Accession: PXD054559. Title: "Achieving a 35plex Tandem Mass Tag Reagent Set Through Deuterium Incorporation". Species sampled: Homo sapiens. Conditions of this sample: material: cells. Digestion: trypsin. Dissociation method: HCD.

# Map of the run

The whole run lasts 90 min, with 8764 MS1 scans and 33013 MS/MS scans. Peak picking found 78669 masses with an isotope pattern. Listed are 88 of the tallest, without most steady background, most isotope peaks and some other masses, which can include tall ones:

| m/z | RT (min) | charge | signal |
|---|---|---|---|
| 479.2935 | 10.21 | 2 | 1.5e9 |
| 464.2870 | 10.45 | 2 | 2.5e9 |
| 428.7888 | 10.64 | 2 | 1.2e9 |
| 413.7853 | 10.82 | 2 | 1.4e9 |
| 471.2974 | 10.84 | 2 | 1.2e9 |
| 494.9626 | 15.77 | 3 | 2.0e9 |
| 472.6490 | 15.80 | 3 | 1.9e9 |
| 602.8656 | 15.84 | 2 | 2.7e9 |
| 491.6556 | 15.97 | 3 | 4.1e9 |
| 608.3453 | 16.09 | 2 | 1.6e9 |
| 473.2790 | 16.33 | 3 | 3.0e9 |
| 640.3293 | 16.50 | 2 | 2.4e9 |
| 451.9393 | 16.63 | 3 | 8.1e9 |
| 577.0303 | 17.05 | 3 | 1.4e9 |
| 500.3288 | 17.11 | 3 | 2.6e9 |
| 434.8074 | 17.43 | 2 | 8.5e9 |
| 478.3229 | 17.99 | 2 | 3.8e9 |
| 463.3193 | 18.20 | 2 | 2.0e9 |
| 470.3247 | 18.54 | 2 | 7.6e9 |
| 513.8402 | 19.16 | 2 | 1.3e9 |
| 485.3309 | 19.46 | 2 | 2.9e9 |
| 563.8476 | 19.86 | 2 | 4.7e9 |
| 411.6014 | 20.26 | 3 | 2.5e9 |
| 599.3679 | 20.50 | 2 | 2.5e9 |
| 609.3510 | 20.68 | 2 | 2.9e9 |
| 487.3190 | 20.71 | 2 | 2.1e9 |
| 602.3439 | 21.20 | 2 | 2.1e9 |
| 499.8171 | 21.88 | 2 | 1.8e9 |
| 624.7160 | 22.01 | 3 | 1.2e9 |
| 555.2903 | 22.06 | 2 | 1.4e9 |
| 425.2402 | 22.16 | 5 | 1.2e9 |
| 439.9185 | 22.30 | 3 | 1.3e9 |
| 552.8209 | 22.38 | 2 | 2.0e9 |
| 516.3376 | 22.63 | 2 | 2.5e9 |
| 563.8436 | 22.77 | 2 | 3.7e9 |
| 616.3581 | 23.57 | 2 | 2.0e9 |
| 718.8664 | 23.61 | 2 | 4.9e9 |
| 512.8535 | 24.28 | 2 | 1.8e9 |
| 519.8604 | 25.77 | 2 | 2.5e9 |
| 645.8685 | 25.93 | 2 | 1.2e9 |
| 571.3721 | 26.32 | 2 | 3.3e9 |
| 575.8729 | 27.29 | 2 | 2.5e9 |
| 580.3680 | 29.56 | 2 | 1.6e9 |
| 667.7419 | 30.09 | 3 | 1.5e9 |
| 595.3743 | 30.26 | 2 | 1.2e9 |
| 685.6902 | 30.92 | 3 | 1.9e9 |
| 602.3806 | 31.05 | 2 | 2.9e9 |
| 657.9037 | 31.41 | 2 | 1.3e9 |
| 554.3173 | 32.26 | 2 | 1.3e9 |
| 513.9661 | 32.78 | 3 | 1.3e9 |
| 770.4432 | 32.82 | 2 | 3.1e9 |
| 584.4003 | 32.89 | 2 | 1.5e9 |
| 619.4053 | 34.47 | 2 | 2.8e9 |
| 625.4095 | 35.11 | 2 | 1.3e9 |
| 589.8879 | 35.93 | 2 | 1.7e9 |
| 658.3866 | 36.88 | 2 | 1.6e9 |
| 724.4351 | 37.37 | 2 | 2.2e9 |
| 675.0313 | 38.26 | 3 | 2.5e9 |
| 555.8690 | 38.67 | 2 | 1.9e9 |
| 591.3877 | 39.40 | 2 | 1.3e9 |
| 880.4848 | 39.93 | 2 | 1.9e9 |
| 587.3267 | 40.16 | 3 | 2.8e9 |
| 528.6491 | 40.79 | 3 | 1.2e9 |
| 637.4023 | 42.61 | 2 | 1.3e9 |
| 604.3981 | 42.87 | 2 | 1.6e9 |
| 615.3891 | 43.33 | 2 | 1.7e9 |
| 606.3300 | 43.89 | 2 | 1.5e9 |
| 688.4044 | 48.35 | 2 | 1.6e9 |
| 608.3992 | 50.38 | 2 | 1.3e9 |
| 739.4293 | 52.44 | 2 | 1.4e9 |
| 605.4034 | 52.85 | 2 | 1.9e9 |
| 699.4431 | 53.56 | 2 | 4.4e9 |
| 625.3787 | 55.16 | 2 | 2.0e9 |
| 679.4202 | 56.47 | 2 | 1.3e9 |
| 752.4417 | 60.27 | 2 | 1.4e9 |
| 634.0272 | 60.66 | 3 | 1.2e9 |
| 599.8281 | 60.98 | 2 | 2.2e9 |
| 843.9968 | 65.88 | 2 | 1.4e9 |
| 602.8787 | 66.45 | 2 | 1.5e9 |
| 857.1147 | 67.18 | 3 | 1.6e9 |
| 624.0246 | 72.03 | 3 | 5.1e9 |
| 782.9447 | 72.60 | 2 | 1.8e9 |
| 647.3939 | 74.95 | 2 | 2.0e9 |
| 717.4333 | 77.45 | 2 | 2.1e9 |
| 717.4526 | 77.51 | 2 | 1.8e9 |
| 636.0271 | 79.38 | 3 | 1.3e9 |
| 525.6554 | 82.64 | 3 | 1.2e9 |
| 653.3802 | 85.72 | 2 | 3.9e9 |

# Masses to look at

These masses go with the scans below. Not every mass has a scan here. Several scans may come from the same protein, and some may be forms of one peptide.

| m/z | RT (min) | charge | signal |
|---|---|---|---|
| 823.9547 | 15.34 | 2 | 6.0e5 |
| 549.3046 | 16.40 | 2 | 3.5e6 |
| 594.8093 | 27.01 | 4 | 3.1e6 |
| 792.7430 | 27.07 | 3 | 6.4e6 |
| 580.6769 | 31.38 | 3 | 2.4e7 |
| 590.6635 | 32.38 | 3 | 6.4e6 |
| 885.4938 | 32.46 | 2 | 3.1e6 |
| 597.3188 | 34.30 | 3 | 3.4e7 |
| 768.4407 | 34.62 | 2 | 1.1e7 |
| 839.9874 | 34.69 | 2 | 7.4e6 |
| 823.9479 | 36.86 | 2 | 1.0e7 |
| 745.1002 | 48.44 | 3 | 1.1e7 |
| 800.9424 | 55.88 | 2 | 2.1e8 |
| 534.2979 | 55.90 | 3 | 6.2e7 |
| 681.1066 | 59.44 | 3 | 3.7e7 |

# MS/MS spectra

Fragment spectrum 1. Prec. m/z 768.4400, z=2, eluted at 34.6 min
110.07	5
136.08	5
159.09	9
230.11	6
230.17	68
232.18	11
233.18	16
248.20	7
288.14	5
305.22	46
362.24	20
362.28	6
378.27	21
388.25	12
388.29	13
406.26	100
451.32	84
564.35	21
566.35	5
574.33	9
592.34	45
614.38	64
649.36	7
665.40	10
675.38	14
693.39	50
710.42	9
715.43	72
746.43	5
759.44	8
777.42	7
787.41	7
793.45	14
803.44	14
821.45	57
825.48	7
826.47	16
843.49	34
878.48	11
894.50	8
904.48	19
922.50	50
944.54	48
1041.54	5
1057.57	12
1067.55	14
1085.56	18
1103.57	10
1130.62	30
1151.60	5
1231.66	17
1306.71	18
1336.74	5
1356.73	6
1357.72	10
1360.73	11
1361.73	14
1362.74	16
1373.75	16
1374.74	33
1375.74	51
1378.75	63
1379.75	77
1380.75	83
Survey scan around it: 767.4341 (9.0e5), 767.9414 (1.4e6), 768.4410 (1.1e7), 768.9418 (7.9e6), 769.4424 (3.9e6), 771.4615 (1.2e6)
ID: [TMTpro]-TWTQTYK[TMTpro]
P(correct): 99%
Protein: DNA topoisomerase 2-alpha (TOP2A, P11388)
Peak labels:
110.07	5	?
136.08	5	imm. Y
159.09	9	imm. W
230.11	6	TQ internal
230.17	68	?
232.18	11	?
233.18	16	?
248.20	7	?
288.14	5	WT internal
305.22	46	whole tag
362.24	20	?
362.28	6	?
378.27	21	a1
388.25	12	?
388.29	13	?
406.26	100	b1
451.32	84	y1
564.35	21	a2
566.35	5	?
574.33	9	b2-H2O
592.34	45	b2
614.38	64	y2
649.36	7	?
665.40	10	a3
675.38	14	b3-H2O
693.39	50	b3
710.42	9	?
715.43	72	y3
746.43	5	?
759.44	8	parent-H2O²⁺
777.42	7	?
787.41	7	?
793.45	14	a4
803.44	14	b4-H2O
821.45	57	b4
825.48	7	y4-H2O
826.47	16	?
843.49	34	y4
878.48	11	?
894.50	8	a5
904.48	19	b5-H2O
922.50	50	b5
944.54	48	y5
1041.54	5	?
1057.57	12	a6
1067.55	14	b6-H2O
1085.56	18	b6
1103.57	10	?
1130.62	30	y6
1151.60	5	?
1231.66	17	?
1306.71	18	?
1336.74	5	?
1356.73	6	?
1357.72	10	?
1360.73	11	?
1361.73	14	?
1362.74	16	?
1373.75	16	?
1374.74	33	?
1375.74	51	?
1378.75	63	?
1379.75	77	?
1380.75	83	?

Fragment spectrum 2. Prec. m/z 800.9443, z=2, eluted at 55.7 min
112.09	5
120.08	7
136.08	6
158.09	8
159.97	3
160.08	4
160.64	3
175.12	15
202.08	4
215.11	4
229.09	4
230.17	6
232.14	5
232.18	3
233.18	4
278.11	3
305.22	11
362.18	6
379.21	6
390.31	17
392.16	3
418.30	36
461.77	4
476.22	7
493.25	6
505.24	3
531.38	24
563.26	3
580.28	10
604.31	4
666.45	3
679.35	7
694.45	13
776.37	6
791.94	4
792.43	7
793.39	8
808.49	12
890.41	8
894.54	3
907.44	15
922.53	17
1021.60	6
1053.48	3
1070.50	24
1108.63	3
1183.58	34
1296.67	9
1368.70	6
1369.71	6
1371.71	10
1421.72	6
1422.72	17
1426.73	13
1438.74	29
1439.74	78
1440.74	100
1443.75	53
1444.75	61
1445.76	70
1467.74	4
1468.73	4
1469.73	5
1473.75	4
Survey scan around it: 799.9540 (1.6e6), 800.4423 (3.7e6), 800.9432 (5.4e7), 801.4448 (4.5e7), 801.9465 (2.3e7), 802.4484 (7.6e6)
ID: [TMTpro]-LLYNNVSNFGR
P(correct): 99%
Protein: Clathrin heavy chain 1 (CLTC, Q00610)
Peak labels:
112.09	5	imm. R-NH3
120.08	7	imm. F
136.08	6	imm. Y
158.09	8	y1-NH3
159.97	3	?
160.08	4	?
160.64	3	?
175.12	15	y1
202.08	4	?
215.11	4	y2-NH3
229.09	4	?
230.17	6	?
232.14	5	y2
232.18	3	?
233.18	4	?
278.11	3	?
305.22	11	whole tag
362.18	6	y3-NH3
379.21	6	y3
390.31	17	a1
392.16	3	YNN internal
418.30	36	b1
461.77	4	?
476.22	7	y4-NH3
493.25	6	y4
505.24	3	LYNN internal
531.38	24	b2
563.26	3	y5-NH3
580.28	10	y5
604.31	4	?
666.45	3	a3
679.35	7	y6
694.45	13	b3
776.37	6	y7-NH3
791.94	4	parent-H2O²⁺
792.43	7	parent-NH3²⁺
793.39	8	y7
808.49	12	b4
890.41	8	y8-NH3
894.54	3	a5
907.44	15	y8
922.53	17	b5
1021.60	6	b6
1053.48	3	y9-NH3
1070.50	24	y9
1108.63	3	b7
1183.58	34	y10
1296.67	9	?
1368.70	6	?
1369.71	6	?
1371.71	10	?
1421.72	6	?
1422.72	17	?
1426.73	13	?
1438.74	29	?
1439.74	78	?
1440.74	100	?
1443.75	53	?
1444.75	61	?
1445.76	70	?
1467.74	4	?
1468.73	4	?
1469.73	5	?
1473.75	4	?

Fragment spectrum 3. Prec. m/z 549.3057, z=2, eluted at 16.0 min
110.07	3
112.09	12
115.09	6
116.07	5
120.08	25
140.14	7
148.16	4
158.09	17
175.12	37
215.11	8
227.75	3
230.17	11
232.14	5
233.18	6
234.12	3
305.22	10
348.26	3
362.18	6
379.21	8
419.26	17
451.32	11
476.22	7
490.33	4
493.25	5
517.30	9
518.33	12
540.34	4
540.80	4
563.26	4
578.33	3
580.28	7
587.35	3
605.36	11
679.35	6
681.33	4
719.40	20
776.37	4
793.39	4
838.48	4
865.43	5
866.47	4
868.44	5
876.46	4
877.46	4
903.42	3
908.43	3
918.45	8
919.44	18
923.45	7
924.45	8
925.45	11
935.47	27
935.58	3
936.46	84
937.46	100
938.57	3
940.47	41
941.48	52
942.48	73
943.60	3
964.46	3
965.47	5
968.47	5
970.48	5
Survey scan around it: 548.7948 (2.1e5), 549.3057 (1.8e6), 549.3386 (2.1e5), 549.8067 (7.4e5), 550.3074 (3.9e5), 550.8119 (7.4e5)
Relative to scan 2, the neutral mass is about 503.28 Da lighter. Shared peaks include scan 2's y1, y2, y3, y4, y5 and y6. Moved by the same mass: that scan's b5 to 419.26 (b1 here), b6 to 518.33 (b2 here), b7 to 605.36 (b3 here).
ID: [TMTpro]-NVSNFGR
P(correct): 99%
Protein: Clathrin heavy chain 1 (CLTC, Q00610)
Peak labels:
110.07	3	?
112.09	12	imm. R-NH3
115.09	6	?
116.07	5	?
120.08	25	imm. F
140.14	7	?
148.16	4	?
158.09	17	y1-NH3
175.12	37	y1
215.11	8	y2-NH3
227.75	3	?
230.17	11	?
232.14	5	y2
233.18	6	?
234.12	3	?
305.22	10	whole tag
348.26	3	?
362.18	6	y3-NH3
379.21	8	y3
419.26	17	b1
451.32	11	?
476.22	7	y4-NH3
490.33	4	a2
493.25	5	y4
517.30	9	?
518.33	12	b2
540.34	4	?
540.80	4	parent-NH3²⁺
563.26	4	y5-NH3
578.33	3	?
580.28	7	y5
587.35	3	b3-H2O
605.36	11	b3
679.35	6	y6
681.33	4	?
719.40	20	b4
776.37	4	?
793.39	4	?
838.48	4	a5
865.43	5	?
866.47	4	b5
868.44	5	?
876.46	4	?
877.46	4	?
903.42	3	?
908.43	3	?
918.45	8	?
919.44	18	?
923.45	7	?
924.45	8	?
925.45	11	?
935.47	27	?
935.58	3	?
936.46	84	?
937.46	100	?
938.57	3	?
940.47	41	?
941.48	52	?
942.48	73	?
943.60	3	?
964.46	3	?
965.47	5	?
968.47	5	?
970.48	5	?

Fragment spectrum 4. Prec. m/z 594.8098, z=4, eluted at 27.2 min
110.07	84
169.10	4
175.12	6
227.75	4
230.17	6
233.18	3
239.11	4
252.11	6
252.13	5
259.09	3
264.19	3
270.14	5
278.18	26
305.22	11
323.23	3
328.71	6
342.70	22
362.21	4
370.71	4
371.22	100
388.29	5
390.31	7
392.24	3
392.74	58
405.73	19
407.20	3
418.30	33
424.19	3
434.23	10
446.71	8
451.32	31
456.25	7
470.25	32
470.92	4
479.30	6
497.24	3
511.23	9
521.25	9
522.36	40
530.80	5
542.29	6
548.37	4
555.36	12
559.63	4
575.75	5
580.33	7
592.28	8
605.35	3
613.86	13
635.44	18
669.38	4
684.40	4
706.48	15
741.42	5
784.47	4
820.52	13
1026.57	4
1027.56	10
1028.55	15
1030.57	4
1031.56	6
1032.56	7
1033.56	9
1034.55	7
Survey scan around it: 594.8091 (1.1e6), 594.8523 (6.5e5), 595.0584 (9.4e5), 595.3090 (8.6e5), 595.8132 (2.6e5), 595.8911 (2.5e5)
ID: [TMTpro]-IHEGC[Trioxidation]EEPATHNALAK[TMTpro]
P(correct): 90%
Protein: Clathrin heavy chain 1 (CLTC, Q00610)
Peak labels:
110.07	84	imm. H
169.10	4	PA internal
175.12	6	?
227.75	4	?
230.17	6	?
233.18	3	?
239.11	4	TH internal
252.11	6	HN internal
252.13	5	PAT-H2O internal
259.09	3	EE internal
264.19	3	?
270.14	5	PAT internal
278.18	26	b2²⁺
305.22	11	whole tag
323.23	3	?
328.71	6	?
342.70	22	b3²⁺
362.21	4	b4-H2O²⁺
370.71	4	?
371.22	100	b4²⁺
388.29	5	?
390.31	7	a1
392.24	3	?
392.74	58	?
405.73	19	?
407.20	3	PATH internal
418.30	33	b1
424.19	3	ATHN internal
434.23	10	?
446.71	8	b5²⁺
451.32	31	y1
456.25	7	?
470.25	32	?
470.92	4	?
479.30	6	y6²⁺
497.24	3	?
511.23	9	b6²⁺
521.25	9	PATHN internal
522.36	40	y2
530.80	5	?
542.29	6	?
548.37	4	?
555.36	12	b2
559.63	4	?
575.75	5	b7²⁺
580.33	7	?
592.28	8	PATHNA internal
605.35	3	y9-NH3²⁺
613.86	13	y9²⁺
635.44	18	y3
669.38	4	y10-H2O²⁺
684.40	4	b3
706.48	15	y4
741.42	5	b4
784.47	4	?
820.52	13	y5
1026.57	4	?
1027.56	10	?
1028.55	15	?
1030.57	4	?
1031.56	6	?
1032.56	7	?
1033.56	9	?
1034.55	7	?

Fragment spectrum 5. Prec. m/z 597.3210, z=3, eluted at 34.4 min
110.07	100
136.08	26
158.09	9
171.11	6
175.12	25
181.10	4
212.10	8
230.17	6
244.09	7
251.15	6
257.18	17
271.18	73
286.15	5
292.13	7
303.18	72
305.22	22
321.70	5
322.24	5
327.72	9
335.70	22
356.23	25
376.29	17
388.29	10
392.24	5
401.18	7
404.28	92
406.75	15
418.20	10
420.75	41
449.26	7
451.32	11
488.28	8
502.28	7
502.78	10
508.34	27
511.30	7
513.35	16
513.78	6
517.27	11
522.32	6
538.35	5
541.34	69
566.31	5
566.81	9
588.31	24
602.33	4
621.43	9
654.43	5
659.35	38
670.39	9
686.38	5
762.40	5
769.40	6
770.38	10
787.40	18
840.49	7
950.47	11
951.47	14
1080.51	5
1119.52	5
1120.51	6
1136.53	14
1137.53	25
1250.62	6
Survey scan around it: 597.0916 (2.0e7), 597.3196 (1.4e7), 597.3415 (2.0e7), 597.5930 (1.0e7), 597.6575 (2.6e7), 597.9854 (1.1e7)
ID: [TMTpro]-VHLGEYQAAVDGAR
P(correct): 99%
Protein: Clathrin heavy chain 1 (CLTC, Q00610)
Peak labels:
110.07	100	imm. H
136.08	26	imm. Y
158.09	9	y1-NH3
171.11	6	LG internal
175.12	25	y1
181.10	4	?
212.10	8	?
230.17	6	?
244.09	7	DGA internal
251.15	6	HL internal
257.18	17	?
271.18	73	b2²⁺
286.15	5	y3-NH3
292.13	7	YQ internal
303.18	72	y3
305.22	22	whole tag
321.70	5	?
322.24	5	?
327.72	9	b3²⁺
335.70	22	?
356.23	25	b4²⁺
376.29	17	a1
388.29	10	?
392.24	5	?
401.18	7	y4-NH3
404.28	92	b1
406.75	15	?
418.20	10	y4
420.75	41	b5²⁺
449.26	7	?
451.32	11	?
488.28	8	?
502.28	7	b6²⁺
502.78	10	?
508.34	27	?
511.30	7	?
513.35	16	a2
513.78	6	?
517.27	11	y5
522.32	6	?
538.35	5	?
541.34	69	b2
566.31	5	b7²⁺
566.81	9	?
588.31	24	y6
602.33	4	?
621.43	9	?
654.43	5	b3
659.35	38	y7
670.39	9	?
686.38	5	?
762.40	5	?
769.40	6	y8-H2O
770.38	10	y8-NH3
787.40	18	y8
840.49	7	b5
950.47	11	y9
951.47	14	?
1080.51	5	?
1119.52	5	y11-NH3
1120.51	6	?
1136.53	14	y11
1137.53	25	?
1250.62	6	?

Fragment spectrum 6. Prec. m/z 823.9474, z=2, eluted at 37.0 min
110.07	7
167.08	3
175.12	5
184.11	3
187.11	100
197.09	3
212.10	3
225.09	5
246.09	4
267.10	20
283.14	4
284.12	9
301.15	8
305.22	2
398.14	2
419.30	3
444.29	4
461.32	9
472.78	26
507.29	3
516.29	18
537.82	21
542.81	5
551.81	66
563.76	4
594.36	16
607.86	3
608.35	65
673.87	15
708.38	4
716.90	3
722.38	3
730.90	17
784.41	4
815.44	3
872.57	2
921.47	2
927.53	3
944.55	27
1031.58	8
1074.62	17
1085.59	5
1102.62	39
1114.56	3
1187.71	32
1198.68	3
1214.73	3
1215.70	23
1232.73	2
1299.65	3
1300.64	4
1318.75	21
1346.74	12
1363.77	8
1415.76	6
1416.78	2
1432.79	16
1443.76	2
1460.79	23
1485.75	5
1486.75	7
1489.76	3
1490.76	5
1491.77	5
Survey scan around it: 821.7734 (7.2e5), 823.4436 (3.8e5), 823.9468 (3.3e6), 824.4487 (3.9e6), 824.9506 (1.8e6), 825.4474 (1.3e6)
ID: [TMTpro]-RPISADSAIMNPA
P(correct): 99%
Protein: Clathrin heavy chain 1 (CLTC, Q00610)
Peak labels:
110.07	7	?
167.08	3	?
175.12	5	?
184.11	3	NP-CO internal
187.11	100	y2
197.09	3	?
212.10	3	NP internal
225.09	5	?
246.09	4	MN internal
267.10	20	?
283.14	4	y3-H2O
284.12	9	y3-NH3
301.15	8	y3
305.22	2	whole tag
398.14	2	?
419.30	3	?
444.29	4	?
461.32	9	b1
472.78	26	b6²⁺
507.29	3	b7-H2O²⁺
516.29	18	b7²⁺
537.82	21	?
542.81	5	b8-H2O²⁺
551.81	66	b8²⁺
563.76	4	?
594.36	16	?
607.86	3	?
608.35	65	b9²⁺
673.87	15	b10²⁺
708.38	4	?
716.90	3	?
722.38	3	b11-NH3²⁺
730.90	17	b11²⁺
784.41	4	?
815.44	3	parent-NH3²⁺
872.57	2	?
921.47	2	?
927.53	3	b6-NH3
944.55	27	b6
1031.58	8	b7
1074.62	17	a8
1085.59	5	b8-NH3
1102.62	39	b8
1114.56	3	?
1187.71	32	a9
1198.68	3	b9-NH3
1214.73	3	?
1215.70	23	b9
1232.73	2	?
1299.65	3	?
1300.64	4	?
1318.75	21	a10
1346.74	12	b10
1363.77	8	?
1415.76	6	?
1416.78	2	?
1432.79	16	a11
1443.76	2	b11-NH3
1460.79	23	b11
1485.75	5	?
1486.75	7	?
1489.76	3	?
1490.76	5	?
1491.77	5	?

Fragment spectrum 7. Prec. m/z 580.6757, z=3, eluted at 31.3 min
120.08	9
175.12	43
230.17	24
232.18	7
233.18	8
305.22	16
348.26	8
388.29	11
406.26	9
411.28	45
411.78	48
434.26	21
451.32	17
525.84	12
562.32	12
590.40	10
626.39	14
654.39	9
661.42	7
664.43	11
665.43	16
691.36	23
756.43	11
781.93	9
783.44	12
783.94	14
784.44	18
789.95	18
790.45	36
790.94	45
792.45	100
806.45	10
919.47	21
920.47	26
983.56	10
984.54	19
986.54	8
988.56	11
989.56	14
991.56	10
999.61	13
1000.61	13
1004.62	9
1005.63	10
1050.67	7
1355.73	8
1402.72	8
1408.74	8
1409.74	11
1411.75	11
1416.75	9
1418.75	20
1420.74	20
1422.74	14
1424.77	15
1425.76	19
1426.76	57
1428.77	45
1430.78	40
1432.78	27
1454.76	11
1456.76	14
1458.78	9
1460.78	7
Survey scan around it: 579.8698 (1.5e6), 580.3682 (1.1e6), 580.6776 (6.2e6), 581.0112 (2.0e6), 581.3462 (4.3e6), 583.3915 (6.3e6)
ID: [TMTpro]-EQELDTLK[TMTpro]R
P(correct): 98%
Protein: DNA topoisomerase 2-alpha (TOP2A, P11388)
Peak labels:
120.08	9	?
175.12	43	y1
230.17	24	?
232.18	7	?
233.18	8	?
305.22	16	whole tag
348.26	8	?
388.29	11	?
406.26	9	a1
411.28	45	y4²⁺
411.78	48	?
434.26	21	b1
451.32	17	?
525.84	12	?
562.32	12	b2
590.40	10	y2-NH3
626.39	14	?
654.39	9	?
661.42	7	?
664.43	11	?
665.43	16	?
691.36	23	b3
756.43	11	?
781.93	9	?
783.44	12	?
783.94	14	?
784.44	18	?
789.95	18	?
790.45	36	?
790.94	45	?
792.45	100	?
806.45	10	?
919.47	21	b5
920.47	26	?
983.56	10	?
984.54	19	?
986.54	8	?
988.56	11	?
989.56	14	?
991.56	10	?
999.61	13	?
1000.61	13	?
1004.62	9	?
1005.63	10	?
1050.67	7	?
1355.73	8	?
1402.72	8	?
1408.74	8	?
1409.74	11	?
1411.75	11	?
1416.75	9	?
1418.75	20	?
1420.74	20	?
1422.74	14	?
1424.77	15	?
1425.76	19	?
1426.76	57	?
1428.77	45	?
1430.78	40	?
1432.78	27	?
1454.76	11	?
1456.76	14	?
1458.78	9	?
1460.78	7	?

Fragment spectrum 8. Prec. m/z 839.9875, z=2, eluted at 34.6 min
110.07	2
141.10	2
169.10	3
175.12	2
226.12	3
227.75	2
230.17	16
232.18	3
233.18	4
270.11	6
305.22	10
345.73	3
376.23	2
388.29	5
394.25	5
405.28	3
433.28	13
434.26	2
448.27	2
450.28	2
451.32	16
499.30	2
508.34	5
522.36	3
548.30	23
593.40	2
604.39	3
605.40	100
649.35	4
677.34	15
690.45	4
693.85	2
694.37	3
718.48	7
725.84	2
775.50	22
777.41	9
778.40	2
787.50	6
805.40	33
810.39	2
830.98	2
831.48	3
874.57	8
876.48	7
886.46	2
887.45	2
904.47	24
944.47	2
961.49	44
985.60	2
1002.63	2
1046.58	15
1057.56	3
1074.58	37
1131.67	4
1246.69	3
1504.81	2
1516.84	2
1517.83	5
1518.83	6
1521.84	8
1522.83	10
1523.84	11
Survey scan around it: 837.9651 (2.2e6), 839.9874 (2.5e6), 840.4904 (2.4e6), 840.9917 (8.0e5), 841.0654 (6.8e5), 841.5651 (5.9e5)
ID: [TMTpro]-QDEQVGLPGK[TMTpro]
P(correct): 99%
Protein: DNA topoisomerase 2-alpha (TOP2A, P11388)
Peak labels:
110.07	2	?
141.10	2	?
169.10	3	?
175.12	2	?
226.12	3	?
227.75	2	?
230.17	16	?
232.18	3	?
233.18	4	?
270.11	6	?
305.22	10	whole tag
345.73	3	?
376.23	2	?
388.29	5	?
394.25	5	?
405.28	3	a1
433.28	13	b1
434.26	2	?
448.27	2	?
450.28	2	?
451.32	16	y1
499.30	2	?
508.34	5	y2
522.36	3	?
548.30	23	b2
593.40	2	?
604.39	3	?
605.40	100	y3
649.35	4	a3
677.34	15	b3
690.45	4	?
693.85	2	?
694.37	3	?
718.48	7	y4
725.84	2	?
775.50	22	y5
777.41	9	a4
778.40	2	?
787.50	6	?
805.40	33	b4
810.39	2	?
830.98	2	parent-H2O²⁺
831.48	3	parent-NH3²⁺
874.57	8	y6
876.48	7	a5
886.46	2	b5-H2O
887.45	2	b5-NH3
904.47	24	b5
944.47	2	b6-NH3
961.49	44	b6
985.60	2	y7-NH3
1002.63	2	y7
1046.58	15	a7
1057.56	3	b7-NH3
1074.58	37	b7
1131.67	4	y8
1246.69	3	?
1504.81	2	?
1516.84	2	?
1517.83	5	?
1518.83	6	?
1521.84	8	?
1522.83	10	?
1523.84	11	?

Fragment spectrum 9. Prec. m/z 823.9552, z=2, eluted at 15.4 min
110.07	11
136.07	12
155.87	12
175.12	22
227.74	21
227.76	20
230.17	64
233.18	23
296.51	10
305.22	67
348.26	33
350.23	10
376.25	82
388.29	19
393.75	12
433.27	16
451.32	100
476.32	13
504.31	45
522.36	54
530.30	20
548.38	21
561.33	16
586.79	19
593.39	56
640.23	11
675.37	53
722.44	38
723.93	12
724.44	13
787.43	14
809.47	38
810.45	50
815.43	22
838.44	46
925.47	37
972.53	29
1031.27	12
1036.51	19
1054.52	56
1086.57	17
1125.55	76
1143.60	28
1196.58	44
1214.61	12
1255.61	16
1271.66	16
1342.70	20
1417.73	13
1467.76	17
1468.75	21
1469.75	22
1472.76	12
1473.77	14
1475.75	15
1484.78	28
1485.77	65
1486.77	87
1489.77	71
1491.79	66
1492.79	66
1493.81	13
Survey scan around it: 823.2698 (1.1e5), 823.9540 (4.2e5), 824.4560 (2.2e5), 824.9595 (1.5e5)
ID: [TMTpro]-AQGNYSEAAK[TMTpro]
P(correct): 99%
Protein: Clathrin heavy chain 1 (CLTC, Q00610)
Peak labels:
110.07	11	?
136.07	12	imm. Y
155.87	12	?
175.12	22	?
227.74	21	?
227.76	20	?
230.17	64	?
233.18	23	?
296.51	10	?
305.22	67	whole tag
348.26	33	a1
350.23	10	?
376.25	82	b1
388.29	19	?
393.75	12	?
433.27	16	?
451.32	100	y1
476.32	13	a2
504.31	45	b2
522.36	54	y2
530.30	20	?
548.38	21	?
561.33	16	b3
586.79	19	?
593.39	56	y3
640.23	11	?
675.37	53	b4
722.44	38	y4
723.93	12	?
724.44	13	?
787.43	14	?
809.47	38	y5
810.45	50	a5
815.43	22	parent-NH3²⁺
838.44	46	b5
925.47	37	b6
972.53	29	y6
1031.27	12	?
1036.51	19	b7-H2O
1054.52	56	b7
1086.57	17	y7
1125.55	76	b8
1143.60	28	y8
1196.58	44	b9
1214.61	12	?
1255.61	16	?
1271.66	16	y9
1342.70	20	?
1417.73	13	?
1467.76	17	?
1468.75	21	?
1469.75	22	?
1472.76	12	?
1473.77	14	?
1475.75	15	?
1484.78	28	?
1485.77	65	?
1486.77	87	?
1489.77	71	?
1491.79	66	?
1492.79	66	?
1493.81	13	?

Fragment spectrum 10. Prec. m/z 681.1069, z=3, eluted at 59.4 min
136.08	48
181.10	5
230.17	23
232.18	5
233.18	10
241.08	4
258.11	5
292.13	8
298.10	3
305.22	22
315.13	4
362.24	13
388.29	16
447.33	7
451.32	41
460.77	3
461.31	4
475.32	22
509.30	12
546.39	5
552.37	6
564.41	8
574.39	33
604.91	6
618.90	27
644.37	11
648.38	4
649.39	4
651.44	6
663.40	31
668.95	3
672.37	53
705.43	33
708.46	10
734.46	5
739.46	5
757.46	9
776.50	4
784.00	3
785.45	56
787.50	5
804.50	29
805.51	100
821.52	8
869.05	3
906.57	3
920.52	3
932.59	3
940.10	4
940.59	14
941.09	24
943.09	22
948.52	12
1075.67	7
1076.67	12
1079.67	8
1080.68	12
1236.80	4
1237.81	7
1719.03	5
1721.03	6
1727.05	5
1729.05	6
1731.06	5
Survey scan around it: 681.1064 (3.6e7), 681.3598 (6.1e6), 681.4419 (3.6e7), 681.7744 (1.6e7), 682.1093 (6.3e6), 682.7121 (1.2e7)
ID: [TMTpro]-GLVMVK[TMTpro]PGSIK[TMTpro]
P(correct): 99%
Protein: Elongation factor Tu, mitochondrial (TUFM, P49411)
Peak labels:
136.08	48	?
181.10	5	?
230.17	23	?
232.18	5	?
233.18	10	?
241.08	4	?
258.11	5	?
292.13	8	?
298.10	3	?
305.22	22	whole tag
315.13	4	?
362.24	13	b1
388.29	16	?
447.33	7	a2
451.32	41	y1
460.77	3	?
461.31	4	?
475.32	22	b2
509.30	12	?
546.39	5	a3
552.37	6	?
564.41	8	y2
574.39	33	b3
604.91	6	?
618.90	27	b6²⁺
644.37	11	?
648.38	4	?
649.39	4	?
651.44	6	?
663.40	31	?
668.95	3	y7²⁺
672.37	53	?
705.43	33	b4
708.46	10	y4
734.46	5	y8²⁺
739.46	5	b9²⁺
757.46	9	?
776.50	4	a5
784.00	3	y9²⁺
785.45	56	?
787.50	5	y5-H2O
804.50	29	b5
805.51	100	y5
821.52	8	?
869.05	3	?
906.57	3	?
920.52	3	?
932.59	3	?
940.10	4	?
940.59	14	?
941.09	24	?
943.09	22	?
948.52	12	?
1075.67	7	?
1076.67	12	?
1079.67	8	?
1080.68	12	?
1236.80	4	b6
1237.81	7	y6
1719.03	5	?
1721.03	6	?
1727.05	5	?
1729.05	6	?
1731.06	5	?

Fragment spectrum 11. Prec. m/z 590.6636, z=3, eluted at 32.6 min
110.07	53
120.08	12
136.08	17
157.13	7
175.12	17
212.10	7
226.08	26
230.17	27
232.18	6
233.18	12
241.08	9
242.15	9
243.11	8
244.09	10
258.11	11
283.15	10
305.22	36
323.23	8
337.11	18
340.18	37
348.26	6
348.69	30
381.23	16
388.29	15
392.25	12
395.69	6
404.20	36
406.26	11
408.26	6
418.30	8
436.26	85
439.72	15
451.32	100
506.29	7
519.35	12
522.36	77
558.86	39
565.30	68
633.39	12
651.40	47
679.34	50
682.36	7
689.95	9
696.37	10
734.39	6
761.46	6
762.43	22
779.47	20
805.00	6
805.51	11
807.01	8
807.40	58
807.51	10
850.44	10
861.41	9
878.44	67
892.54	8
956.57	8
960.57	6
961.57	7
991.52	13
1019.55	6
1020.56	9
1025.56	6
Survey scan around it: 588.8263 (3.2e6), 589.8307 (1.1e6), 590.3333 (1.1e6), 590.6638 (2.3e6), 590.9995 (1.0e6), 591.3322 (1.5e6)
ID: [TMTpro]-MENQALQEAK[TMTpro]
P(correct): 99%
Protein: Brefeldin A-inhibited guanine nucleotide-exchange protein 1 (ARFGEF1, Q9Y6D6)
Peak labels:
110.07	53	?
120.08	12	?
136.08	17	?
157.13	7	?
175.12	17	?
212.10	7	?
226.08	26	EN-H2O internal
230.17	27	?
232.18	6	?
233.18	12	?
241.08	9	?
242.15	9	LQ internal
243.11	8	NQ internal
244.09	10	EN internal
258.11	11	QE internal
283.15	10	?
305.22	36	whole tag
323.23	8	?
337.11	18	?
340.18	37	?
348.26	6	?
348.69	30	?
381.23	16	y4-H2O²⁺
388.29	15	?
392.25	12	?
395.69	6	?
404.20	36	?
406.26	11	?
408.26	6	a1
418.30	8	?
436.26	85	b1
439.72	15	?
451.32	100	y1
506.29	7	?
519.35	12	?
522.36	77	y2
558.86	39	?
565.30	68	b2
633.39	12	y3-H2O
651.40	47	y3
679.34	50	b3
682.36	7	?
689.95	9	?
696.37	10	?
734.39	6	?
761.46	6	y4-H2O
762.43	22	y4-NH3
779.47	20	?
805.00	6	?
805.51	11	?
807.01	8	?
807.40	58	b4
807.51	10	?
850.44	10	a5
861.41	9	b5-NH3
878.44	67	b5
892.54	8	y5
956.57	8	?
960.57	6	?
961.57	7	?
991.52	13	b6
1019.55	6	?
1020.56	9	?
1025.56	6	?

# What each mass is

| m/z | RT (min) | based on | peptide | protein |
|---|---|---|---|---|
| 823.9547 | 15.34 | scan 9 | [TMTpro]-AQGNYSEAAK[TMTpro] | CLTC |
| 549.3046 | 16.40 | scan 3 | [TMTpro]-NVSNFGR | CLTC |
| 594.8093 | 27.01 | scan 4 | [TMTpro]-IHEGC[Trioxidation]EEPATHNALAK[TMTpro] | CLTC |
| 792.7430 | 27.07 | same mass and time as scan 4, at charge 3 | [TMTpro]-IHEGC[Trioxidation]EEPATHNALAK[TMTpro] | CLTC |
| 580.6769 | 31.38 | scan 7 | [TMTpro]-EQELDTLK[TMTpro]R | TOP2A |
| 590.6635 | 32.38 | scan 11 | [TMTpro]-MENQALQEAK[TMTpro] | ARFGEF1 |
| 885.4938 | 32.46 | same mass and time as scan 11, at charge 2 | [TMTpro]-MENQALQEAK[TMTpro] | ARFGEF1 |
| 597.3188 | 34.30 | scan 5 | [TMTpro]-VHLGEYQAAVDGAR | CLTC |
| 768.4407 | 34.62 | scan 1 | [TMTpro]-TWTQTYK[TMTpro] | TOP2A |
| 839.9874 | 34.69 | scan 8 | [TMTpro]-QDEQVGLPGK[TMTpro] | TOP2A |
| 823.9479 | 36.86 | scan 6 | [TMTpro]-RPISADSAIMNPA | CLTC |
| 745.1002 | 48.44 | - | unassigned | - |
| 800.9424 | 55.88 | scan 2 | [TMTpro]-LLYNNVSNFGR | CLTC |
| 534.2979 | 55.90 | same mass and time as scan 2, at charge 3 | [TMTpro]-LLYNNVSNFGR | CLTC |
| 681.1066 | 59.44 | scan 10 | [TMTpro]-GLVMVK[TMTpro]PGSIK[TMTpro] | TUFM |

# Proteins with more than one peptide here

- Scans 1, 7 and 8: 3 peptides of DNA topoisomerase 2-alpha (TOP2A, P11388). These scans cover residues 930-936, 1152-1160 and 1187-1196 of its 1531 residues.
- Scans 2, 3, 4, 5, 6 and 9: 6 peptides of Clathrin heavy chain 1 (CLTC, Q00610). These scans cover residues 64-76, 373-382, 866-881, 1216-1226 and 1232-1245 of its 1675 residues.